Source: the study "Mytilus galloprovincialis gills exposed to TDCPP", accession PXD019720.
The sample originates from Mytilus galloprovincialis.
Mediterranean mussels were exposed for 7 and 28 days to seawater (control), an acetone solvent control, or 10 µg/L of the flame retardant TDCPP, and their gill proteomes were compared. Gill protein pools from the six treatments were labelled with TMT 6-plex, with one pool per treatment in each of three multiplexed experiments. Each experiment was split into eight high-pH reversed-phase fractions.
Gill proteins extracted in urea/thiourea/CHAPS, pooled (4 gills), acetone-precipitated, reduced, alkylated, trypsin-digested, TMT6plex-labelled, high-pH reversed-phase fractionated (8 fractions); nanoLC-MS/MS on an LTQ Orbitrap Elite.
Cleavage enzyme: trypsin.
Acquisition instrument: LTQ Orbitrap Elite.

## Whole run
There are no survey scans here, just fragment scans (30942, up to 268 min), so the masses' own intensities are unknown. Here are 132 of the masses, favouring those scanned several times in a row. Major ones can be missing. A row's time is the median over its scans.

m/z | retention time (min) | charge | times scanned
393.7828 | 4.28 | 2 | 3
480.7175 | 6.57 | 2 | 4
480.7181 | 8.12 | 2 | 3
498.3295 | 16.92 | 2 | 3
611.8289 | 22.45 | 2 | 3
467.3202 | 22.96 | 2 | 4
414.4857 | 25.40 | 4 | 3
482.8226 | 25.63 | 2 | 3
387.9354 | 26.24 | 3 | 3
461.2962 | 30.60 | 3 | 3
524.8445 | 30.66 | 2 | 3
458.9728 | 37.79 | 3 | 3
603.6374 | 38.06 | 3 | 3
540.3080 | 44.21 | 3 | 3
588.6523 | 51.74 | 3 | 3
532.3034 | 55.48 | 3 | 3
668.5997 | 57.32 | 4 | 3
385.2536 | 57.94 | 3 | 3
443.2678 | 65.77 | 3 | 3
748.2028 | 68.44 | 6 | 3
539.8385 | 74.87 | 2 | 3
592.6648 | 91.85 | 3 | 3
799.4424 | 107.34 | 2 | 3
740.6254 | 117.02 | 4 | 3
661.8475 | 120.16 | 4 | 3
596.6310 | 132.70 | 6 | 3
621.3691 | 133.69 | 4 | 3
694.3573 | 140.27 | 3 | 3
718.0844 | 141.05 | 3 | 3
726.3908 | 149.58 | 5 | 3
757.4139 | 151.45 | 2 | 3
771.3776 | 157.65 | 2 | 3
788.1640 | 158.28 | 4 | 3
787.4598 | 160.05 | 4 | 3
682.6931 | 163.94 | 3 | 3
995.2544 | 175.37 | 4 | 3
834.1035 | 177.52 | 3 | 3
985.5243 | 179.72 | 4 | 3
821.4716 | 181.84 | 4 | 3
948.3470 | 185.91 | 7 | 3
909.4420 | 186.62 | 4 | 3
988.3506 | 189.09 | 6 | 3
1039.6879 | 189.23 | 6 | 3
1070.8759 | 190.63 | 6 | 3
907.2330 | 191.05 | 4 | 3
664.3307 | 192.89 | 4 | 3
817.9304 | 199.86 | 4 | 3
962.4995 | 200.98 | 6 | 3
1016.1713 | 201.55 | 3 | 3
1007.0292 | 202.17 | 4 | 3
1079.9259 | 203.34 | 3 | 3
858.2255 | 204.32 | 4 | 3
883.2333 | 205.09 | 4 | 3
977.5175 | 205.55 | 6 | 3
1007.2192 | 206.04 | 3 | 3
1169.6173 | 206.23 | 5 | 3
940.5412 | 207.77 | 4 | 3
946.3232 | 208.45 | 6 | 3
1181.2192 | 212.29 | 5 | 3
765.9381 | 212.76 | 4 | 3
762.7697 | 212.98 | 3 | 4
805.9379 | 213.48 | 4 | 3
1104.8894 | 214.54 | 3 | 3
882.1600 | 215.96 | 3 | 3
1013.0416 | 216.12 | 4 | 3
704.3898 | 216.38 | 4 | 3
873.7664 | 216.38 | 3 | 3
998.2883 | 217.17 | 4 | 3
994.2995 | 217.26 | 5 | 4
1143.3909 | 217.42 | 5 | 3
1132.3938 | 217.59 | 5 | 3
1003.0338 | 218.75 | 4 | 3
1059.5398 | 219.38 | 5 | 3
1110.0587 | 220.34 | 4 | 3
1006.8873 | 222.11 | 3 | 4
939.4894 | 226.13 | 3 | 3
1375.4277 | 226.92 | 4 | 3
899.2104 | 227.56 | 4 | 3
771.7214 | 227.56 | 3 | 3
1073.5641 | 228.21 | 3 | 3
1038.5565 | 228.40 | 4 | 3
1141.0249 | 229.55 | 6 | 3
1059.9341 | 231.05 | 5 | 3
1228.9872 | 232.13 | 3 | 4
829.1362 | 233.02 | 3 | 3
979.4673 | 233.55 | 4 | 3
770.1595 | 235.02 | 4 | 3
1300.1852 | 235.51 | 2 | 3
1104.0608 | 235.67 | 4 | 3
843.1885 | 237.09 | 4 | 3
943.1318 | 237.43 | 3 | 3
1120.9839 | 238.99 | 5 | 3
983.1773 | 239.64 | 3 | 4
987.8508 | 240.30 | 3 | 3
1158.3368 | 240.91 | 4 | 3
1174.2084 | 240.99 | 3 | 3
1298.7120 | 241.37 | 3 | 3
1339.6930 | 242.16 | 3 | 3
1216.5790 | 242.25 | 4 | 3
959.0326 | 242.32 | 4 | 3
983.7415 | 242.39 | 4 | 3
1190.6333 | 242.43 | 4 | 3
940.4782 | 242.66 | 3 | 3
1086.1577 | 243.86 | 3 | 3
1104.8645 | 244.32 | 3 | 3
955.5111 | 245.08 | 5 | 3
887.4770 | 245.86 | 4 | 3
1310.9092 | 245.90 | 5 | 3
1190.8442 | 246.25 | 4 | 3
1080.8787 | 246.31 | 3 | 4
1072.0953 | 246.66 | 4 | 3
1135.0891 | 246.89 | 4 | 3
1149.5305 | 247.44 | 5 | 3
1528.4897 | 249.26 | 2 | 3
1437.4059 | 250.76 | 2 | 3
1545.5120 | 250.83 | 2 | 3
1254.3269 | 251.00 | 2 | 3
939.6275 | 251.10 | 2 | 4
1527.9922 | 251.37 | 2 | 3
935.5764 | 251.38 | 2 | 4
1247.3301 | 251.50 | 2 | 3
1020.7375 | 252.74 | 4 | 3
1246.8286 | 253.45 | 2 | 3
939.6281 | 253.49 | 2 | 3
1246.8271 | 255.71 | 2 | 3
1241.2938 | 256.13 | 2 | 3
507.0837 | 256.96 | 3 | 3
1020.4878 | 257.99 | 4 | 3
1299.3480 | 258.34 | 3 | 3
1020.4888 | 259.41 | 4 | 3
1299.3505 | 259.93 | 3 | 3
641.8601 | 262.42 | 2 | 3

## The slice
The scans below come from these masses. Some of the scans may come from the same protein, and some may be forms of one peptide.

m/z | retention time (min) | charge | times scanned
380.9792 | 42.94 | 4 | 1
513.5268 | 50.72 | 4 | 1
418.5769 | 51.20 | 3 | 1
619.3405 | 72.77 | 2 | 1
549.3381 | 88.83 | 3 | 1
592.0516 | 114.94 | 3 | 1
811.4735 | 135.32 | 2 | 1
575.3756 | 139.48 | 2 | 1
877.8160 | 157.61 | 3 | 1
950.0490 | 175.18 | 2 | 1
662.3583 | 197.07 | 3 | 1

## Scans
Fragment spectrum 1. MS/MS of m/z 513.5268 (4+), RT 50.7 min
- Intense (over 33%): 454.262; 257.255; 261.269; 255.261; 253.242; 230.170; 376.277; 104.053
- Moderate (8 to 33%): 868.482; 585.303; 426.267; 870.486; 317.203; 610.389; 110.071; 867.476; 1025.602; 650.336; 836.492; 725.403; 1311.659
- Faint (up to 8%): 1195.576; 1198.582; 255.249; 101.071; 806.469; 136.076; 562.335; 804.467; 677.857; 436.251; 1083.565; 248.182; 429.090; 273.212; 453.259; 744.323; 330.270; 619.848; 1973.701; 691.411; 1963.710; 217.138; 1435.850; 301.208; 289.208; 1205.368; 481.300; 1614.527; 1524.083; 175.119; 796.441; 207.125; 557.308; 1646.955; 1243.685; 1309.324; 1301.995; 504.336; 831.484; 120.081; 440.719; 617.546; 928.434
Matched peaks:
m/z 376.28: y1 +K(+229.16)
m/z 610.39: y3 +PH
m/z 562.34: y8(2+)
m/z 619.85: y9(2+) +D
m/z 317.20: b1 +(+229.16)-S
m/z 454.26: b2 +H
m/z 585.30: b3 +M
m/z 928.43: b6 +LDD
m/z 1198.58: b9 +AQA
m/z 836.49: y5-17
m/z 436.25: b2-18
m/z 289.21: a1
m/z 426.27: a2
m/z 557.31: a3
m/z 101.07: immonium Q
m/z 104.05: immonium M
m/z 110.07: immonium H
m/z 230.17: intact tag
Proposed sequence: (+229.16)-SHMLDDAQASRPHK(+229.16)
P(correct): 99%
Source protein: Heterogeneous nuclear ribonucleoprotein A1/A3 (MGAL_10B015944, A0A8B6D225)

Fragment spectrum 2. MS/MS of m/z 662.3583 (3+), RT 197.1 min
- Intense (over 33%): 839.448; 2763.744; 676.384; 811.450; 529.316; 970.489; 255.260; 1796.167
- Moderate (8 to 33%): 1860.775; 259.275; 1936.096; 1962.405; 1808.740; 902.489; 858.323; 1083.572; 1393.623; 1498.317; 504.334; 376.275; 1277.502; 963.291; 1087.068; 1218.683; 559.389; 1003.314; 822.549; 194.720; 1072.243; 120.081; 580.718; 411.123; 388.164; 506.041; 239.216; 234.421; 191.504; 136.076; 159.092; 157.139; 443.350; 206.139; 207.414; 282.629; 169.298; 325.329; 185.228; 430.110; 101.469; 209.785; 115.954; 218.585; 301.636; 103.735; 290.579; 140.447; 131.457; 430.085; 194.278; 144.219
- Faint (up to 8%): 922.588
Matched peaks:
m/z 376.28: y1 +K(+229.16)
m/z 504.33: y2 +Q
m/z 902.49: y5 +PDW
m/z 529.32: b3 +(+229.16)-GIE
m/z 676.38: b4 +F
m/z 839.45: b5 +Y
m/z 970.49: b6 +M
m/z 1083.57: b7 +I
m/z 811.45: a5
m/z 120.08: immonium F
m/z 136.08: immonium Y
m/z 159.09: immonium W
Proposed sequence: (+229.16)-GIEFYMIPDWQK(+229.16)
P(correct): 99%
Source protein: Transporter (MGAL_10B035031, A0A8B6HP71)

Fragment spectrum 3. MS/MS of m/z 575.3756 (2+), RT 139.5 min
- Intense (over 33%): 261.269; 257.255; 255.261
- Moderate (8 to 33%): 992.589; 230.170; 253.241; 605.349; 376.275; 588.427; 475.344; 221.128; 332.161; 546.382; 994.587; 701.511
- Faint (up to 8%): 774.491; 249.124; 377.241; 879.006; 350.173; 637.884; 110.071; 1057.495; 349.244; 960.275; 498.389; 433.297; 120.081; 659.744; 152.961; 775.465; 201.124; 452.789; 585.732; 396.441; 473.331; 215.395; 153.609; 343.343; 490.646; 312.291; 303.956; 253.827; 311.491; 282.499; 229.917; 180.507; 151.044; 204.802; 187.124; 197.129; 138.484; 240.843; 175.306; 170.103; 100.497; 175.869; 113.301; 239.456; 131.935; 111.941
Matched peaks:
m/z 376.28: y1 +K(+229.16)
m/z 475.34: y2 +V
m/z 588.43: y3 +L
m/z 701.51: y4 +L
m/z 249.12: b2 +TF
m/z 350.17: b3 +T
m/z 332.16: b3-18
m/z 221.13: a2
m/z 120.08: immonium F
m/z 230.17: intact tag
Proposed sequence: TFTVLLVK(+229.16)
P(correct): 99%
Source protein: Uncharacterized protein (MGAL_10B029100, A0A8B6DM52)

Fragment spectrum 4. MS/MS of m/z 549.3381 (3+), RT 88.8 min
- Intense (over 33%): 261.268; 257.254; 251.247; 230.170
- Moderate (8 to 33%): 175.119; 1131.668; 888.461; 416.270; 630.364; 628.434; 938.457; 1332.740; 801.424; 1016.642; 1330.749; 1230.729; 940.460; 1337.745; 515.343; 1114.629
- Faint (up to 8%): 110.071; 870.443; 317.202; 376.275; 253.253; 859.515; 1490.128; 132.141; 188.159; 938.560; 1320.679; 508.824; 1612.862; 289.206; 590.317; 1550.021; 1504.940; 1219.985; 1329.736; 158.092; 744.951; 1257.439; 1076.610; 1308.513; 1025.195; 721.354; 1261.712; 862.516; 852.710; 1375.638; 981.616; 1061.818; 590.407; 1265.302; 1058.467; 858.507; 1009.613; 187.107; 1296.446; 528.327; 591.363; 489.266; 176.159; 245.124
Matched peaks:
m/z 175.12: y1 +R
m/z 1016.64: y8
m/z 508.82: y8(2+)
m/z 1131.67: y9 +D
m/z 1230.73: y10 +V
m/z 317.20: b1 +(+229.16)-S
m/z 416.27: b2 +V
m/z 515.34: b3 +V
m/z 630.36: b4 +D
m/z 801.42: b7 +GGG
m/z 888.46: b8 +S
m/z 1114.63: b10 +IL
m/z 158.09: y1-17
m/z 628.43: y3-17
m/z 870.44: b8-18
m/z 289.21: a1
m/z 230.17: intact tag
Proposed sequence: (+229.16)-SVVDGGGSILK(+229.16)R
P(correct): 99%
Source protein: Fumarylacetoacetase-like C-terminal domain-containing protein (MGAL_10B070007, A0A8B6EHT6)

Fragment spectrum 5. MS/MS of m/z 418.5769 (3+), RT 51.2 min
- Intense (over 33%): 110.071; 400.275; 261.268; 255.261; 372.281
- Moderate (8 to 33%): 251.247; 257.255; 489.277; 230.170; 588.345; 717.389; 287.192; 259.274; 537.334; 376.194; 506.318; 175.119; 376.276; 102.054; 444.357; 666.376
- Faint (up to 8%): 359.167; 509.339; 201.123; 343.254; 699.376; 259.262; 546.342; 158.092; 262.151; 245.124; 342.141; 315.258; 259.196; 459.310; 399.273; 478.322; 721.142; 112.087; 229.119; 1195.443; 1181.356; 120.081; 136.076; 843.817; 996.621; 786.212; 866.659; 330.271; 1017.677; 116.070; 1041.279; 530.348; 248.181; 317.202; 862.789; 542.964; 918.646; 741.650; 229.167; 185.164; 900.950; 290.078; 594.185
Matched peaks:
m/z 175.12: y1 +R
m/z 262.15: y2 +S
m/z 376.19: y3 +N
m/z 489.28: y4 +I
m/z 588.35: y5 +V
m/z 717.39: y6 +E
m/z 287.19: b1 +(+229.16)-G
m/z 400.28: b2 +L
m/z 537.33: b3 +H
m/z 666.38: b4 +E
m/z 158.09: y1-17
m/z 245.12: y2-17
m/z 359.17: y3-17
m/z 699.38: y6-18
m/z 259.20: a1
m/z 372.28: a2
m/z 509.34: a3
m/z 201.12: EV-28 internal
m/z 229.12: EV internal
m/z 102.05: immonium E
m/z 110.07: immonium H
m/z 112.09: immonium R-17
m/z 230.17: intact tag
Proposed sequence: (+229.16)-GLHEVINSR
P(correct): 99%
Source protein: Ankyrin repeat domain-containing protein (MGAL_10B028586, A0A8B6FIP2)

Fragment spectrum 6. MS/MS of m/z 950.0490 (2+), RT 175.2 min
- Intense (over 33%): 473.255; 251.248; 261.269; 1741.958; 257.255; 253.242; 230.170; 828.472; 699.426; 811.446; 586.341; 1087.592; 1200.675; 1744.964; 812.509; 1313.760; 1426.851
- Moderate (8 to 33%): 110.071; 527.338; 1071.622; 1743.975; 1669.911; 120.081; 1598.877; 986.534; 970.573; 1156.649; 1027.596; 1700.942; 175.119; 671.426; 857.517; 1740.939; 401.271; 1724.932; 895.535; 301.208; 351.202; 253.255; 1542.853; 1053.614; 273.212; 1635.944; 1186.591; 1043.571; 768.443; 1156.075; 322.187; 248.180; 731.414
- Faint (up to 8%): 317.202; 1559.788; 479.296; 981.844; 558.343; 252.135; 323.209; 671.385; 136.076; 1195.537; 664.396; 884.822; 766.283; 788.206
Matched peaks:
m/z 175.12: y1 +R
m/z 322.19: y2 +F
m/z 731.41: y7
m/z 828.47: y8 +P
m/z 986.53: y10 +GT
m/z 1087.59: y11 +T
m/z 1200.68: y12 +L
m/z 1313.76: y13 +I
m/z 1426.85: y14 +L
m/z 1598.88: y16 +GD
m/z 301.21: b1 +(+229.16)-A
m/z 473.26: b3 +GD
m/z 586.34: b4 +L
m/z 699.43: b5 +I
m/z 812.51: b6 +L
m/z 970.57: b8 +TG
m/z 1071.62: b9 +T
m/z 811.45: y8-17
m/z 895.54: b7-18
m/z 1053.61: b9-18
m/z 273.21: a1
m/z 558.34: a4
m/z 671.43: a5
m/z 252.14: PPG internal
m/z 351.20: PPGV internal
m/z 120.08: immonium F
m/z 230.17: intact tag
Proposed sequence: (+229.16)-AGDLILTGTPPGVGVFR
P(correct): 99%
Source protein: Fumarylacetoacetase-like C-terminal domain-containing protein (MGAL_10B070007, A0A8B6EHT6)

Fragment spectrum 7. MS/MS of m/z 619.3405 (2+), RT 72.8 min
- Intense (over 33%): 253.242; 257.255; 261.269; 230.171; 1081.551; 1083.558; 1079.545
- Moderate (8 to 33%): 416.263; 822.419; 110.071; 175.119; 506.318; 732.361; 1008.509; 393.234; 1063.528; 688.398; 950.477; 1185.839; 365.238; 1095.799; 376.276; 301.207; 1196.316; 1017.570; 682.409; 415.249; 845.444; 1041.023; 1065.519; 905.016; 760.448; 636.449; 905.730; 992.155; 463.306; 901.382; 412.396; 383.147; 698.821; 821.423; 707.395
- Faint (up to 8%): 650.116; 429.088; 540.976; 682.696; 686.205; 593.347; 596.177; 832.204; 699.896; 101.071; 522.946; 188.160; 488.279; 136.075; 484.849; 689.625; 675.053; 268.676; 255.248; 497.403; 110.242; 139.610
Matched peaks:
m/z 175.12: y1 +R
m/z 416.26: y3 +QI
m/z 732.36: y6 +SND
m/z 845.44: y7 +I
m/z 393.23: b1 +(+229.16)-Y
m/z 506.32: b2 +I
m/z 593.35: b3 +S
m/z 707.40: b4 +N
m/z 822.42: b5 +D
m/z 950.48: b6 +Q
m/z 365.24: a1
m/z 101.07: immonium Q
m/z 136.08: immonium Y
m/z 230.17: intact tag
Proposed sequence: (+229.16)-YISNDQIR
P(correct): 99%
Source protein: Transporter (MGAL_10B035031, A0A8B6HP71)

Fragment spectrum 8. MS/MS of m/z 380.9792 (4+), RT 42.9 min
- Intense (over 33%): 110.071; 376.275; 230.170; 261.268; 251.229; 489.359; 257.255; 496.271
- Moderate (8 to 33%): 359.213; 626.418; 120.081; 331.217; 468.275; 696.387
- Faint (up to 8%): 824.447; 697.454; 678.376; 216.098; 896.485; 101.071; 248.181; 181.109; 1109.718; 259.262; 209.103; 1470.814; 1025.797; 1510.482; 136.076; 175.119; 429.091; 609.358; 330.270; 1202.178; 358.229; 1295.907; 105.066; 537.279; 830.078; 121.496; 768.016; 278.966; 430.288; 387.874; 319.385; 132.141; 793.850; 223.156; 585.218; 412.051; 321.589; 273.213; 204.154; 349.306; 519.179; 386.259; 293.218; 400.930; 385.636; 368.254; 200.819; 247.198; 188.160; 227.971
Matched peaks:
m/z 376.28: y1 +K(+229.16)
m/z 489.36: y2 +I
m/z 626.42: y3 +H
m/z 697.45: y4 +A
m/z 359.21: b1 +(+229.16)-E
m/z 496.27: b2 +H
m/z 609.36: b3 +L
m/z 696.39: b4 +S
m/z 824.45: b5 +Q
m/z 678.38: b4-18
m/z 331.22: a1
m/z 468.28: a2
m/z 181.11: AH-28 internal
m/z 209.10: AH internal
m/z 216.10: SQ internal
m/z 101.07: immonium Q
m/z 110.07: immonium H
m/z 230.17: intact tag
Proposed sequence: (+229.16)-EHLSQAHIK(+229.16)
P(correct): 99%
Source protein: NACHT domain-containing protein (MGAL_10B031709, A0A8B6CIA3)

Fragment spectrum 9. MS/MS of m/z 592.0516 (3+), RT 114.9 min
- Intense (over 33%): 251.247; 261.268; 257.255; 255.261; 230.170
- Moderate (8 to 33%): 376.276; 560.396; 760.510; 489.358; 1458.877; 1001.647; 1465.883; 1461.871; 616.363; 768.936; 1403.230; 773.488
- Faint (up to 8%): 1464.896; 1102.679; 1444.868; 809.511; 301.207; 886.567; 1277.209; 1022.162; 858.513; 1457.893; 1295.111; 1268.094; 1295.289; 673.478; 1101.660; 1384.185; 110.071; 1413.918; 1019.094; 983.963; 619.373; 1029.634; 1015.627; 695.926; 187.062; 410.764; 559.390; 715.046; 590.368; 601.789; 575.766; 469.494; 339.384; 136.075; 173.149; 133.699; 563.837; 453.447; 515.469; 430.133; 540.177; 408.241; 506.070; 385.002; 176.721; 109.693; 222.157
Matched peaks:
m/z 376.28: y1 +K(+229.16)
m/z 489.36: y2 +L
m/z 560.40: y3 +A
m/z 673.48: y4 +L
m/z 760.51: y5 +S
m/z 1001.65: y7 +LQ
m/z 301.21: b1 +(+229.16)-A
m/z 773.49: b3 +K(+229.16)D
m/z 886.57: b4 +L
m/z 1101.66: b6 +QS
m/z 230.17: intact tag
Proposed sequence: (+229.16)-AK(+229.16)DLQSLALK(+229.16)
P(correct): 99%
Source protein: Purine nucleoside phosphorylase (MGAL_10B042013, A0A8B6BZ66)

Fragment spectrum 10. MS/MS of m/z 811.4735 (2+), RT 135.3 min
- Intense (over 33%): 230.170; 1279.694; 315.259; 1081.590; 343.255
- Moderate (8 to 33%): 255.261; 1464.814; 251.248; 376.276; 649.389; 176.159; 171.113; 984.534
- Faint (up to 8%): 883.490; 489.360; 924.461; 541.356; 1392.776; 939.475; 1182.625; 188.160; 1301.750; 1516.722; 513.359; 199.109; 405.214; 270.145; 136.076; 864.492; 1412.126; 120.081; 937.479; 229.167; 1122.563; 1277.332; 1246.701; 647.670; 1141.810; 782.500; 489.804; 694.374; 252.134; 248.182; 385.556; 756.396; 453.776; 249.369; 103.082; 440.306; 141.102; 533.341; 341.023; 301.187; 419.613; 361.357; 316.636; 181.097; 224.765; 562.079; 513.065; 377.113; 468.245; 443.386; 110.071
Matched peaks:
m/z 376.28: y1 +K(+229.16)
m/z 489.36: y2 +L
m/z 649.39: y3 +C(+57.02)
m/z 883.49: y5 +AY
m/z 984.53: y6 +T
m/z 1081.59: y7 +P
m/z 1182.63: y8 +T
m/z 1279.69: y9 +P
m/z 343.26: b1 +(+229.16)-L
m/z 440.31: b2 +P
m/z 541.36: b3 +T
m/z 315.26: a1
m/z 513.36: a3
m/z 171.11: PT-28 internal
m/z 181.10: PT-18 internal
m/z 199.11: PT internal
m/z 252.13: PTA-18 internal
m/z 270.15: PTA internal
m/z 468.25: PTPTA internal
m/z 136.08: immonium Y
m/z 230.17: intact tag
Proposed sequence: (+229.16)-LPTPTAYC(+57.02)LK(+229.16)
P(correct): 99%
Source protein: Uncharacterized protein (MGAL_10B030378, A0A8B6FDP9)

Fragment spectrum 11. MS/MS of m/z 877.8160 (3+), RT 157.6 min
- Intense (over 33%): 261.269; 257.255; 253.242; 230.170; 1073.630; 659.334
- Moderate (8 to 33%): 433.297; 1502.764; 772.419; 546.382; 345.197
Matched peaks:
m/z 433.30: y2 +GK(+229.16)
m/z 546.38: y3 +I
m/z 1073.63: y8
m/z 1502.76: y12
m/z 345.20: b1 +(+229.16)-D
m/z 659.33: b3 +WQ
m/z 772.42: b4 +L
m/z 230.17: intact tag
Proposed sequence: (+229.16)-DWQLK(+229.16)PGC(+57.02)N(+0.98)GGQWVIGK(+229.16)
P(correct): 90%
Source protein: Fumarylacetoacetase-like C-terminal domain-containing protein (MGAL_10B070007, A0A8B6EHT6)

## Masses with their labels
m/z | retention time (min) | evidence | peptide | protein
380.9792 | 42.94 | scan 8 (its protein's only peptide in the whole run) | (+229.16)-EHLSQAHIK(+229.16) | NACHT domain-containing protein (A0A8B6CIA3) (rests on one peptide)
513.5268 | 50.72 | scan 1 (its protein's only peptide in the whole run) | (+229.16)-SHMLDDAQASRPHK(+229.16) | Heterogeneous nuclear ribonucleoprotein A1/A3 (A0A8B6D225) (rests on one peptide)
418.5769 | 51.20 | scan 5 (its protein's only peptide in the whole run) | (+229.16)-GLHEVINSR | Ankyrin repeat domain-containing protein (A0A8B6FIP2) (rests on one peptide)
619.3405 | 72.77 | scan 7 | (+229.16)-YISNDQIR | Transporter (A0A8B6HP71)
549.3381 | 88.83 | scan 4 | (+229.16)-SVVDGGGSILK(+229.16)R | Fumarylacetoacetase-like C-terminal domain-containing protein (A0A8B6EHT6)
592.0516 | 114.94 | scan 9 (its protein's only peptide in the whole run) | (+229.16)-AK(+229.16)DLQSLALK(+229.16) | Purine nucleoside phosphorylase (A0A8B6BZ66) (rests on one peptide)
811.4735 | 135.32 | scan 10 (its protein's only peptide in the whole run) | (+229.16)-LPTPTAYC(+57.02)LK(+229.16) | Uncharacterized protein (A0A8B6FDP9) (rests on one peptide)
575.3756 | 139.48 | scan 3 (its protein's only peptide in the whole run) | TFTVLLVK(+229.16) | Uncharacterized protein (A0A8B6DM52) (rests on one peptide)
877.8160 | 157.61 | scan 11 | (+229.16)-DWQLK(+229.16)PGC(+57.02)N(+0.98)GGQWVIGK(+229.16) | Fumarylacetoacetase-like C-terminal domain-containing protein (A0A8B6EHT6)
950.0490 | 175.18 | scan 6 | (+229.16)-AGDLILTGTPPGVGVFR | Fumarylacetoacetase-like C-terminal domain-containing protein (A0A8B6EHT6)
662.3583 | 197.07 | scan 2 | (+229.16)-GIEFYMIPDWQK(+229.16) | Transporter (A0A8B6HP71)

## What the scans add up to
- Scans 2 and 7: 2 peptides of Transporter (MGAL_10B035031, A0A8B6HP71). These scans cover residues 396-407 and 748-755 of its 756 residues.
- Scans 4, 6 and 11: 3 peptides of Fumarylacetoacetase-like C-terminal domain-containing protein (MGAL_10B070007, A0A8B6EHT6). These scans cover residues 54-65, 167-183 and 245-261 of its 288 residues.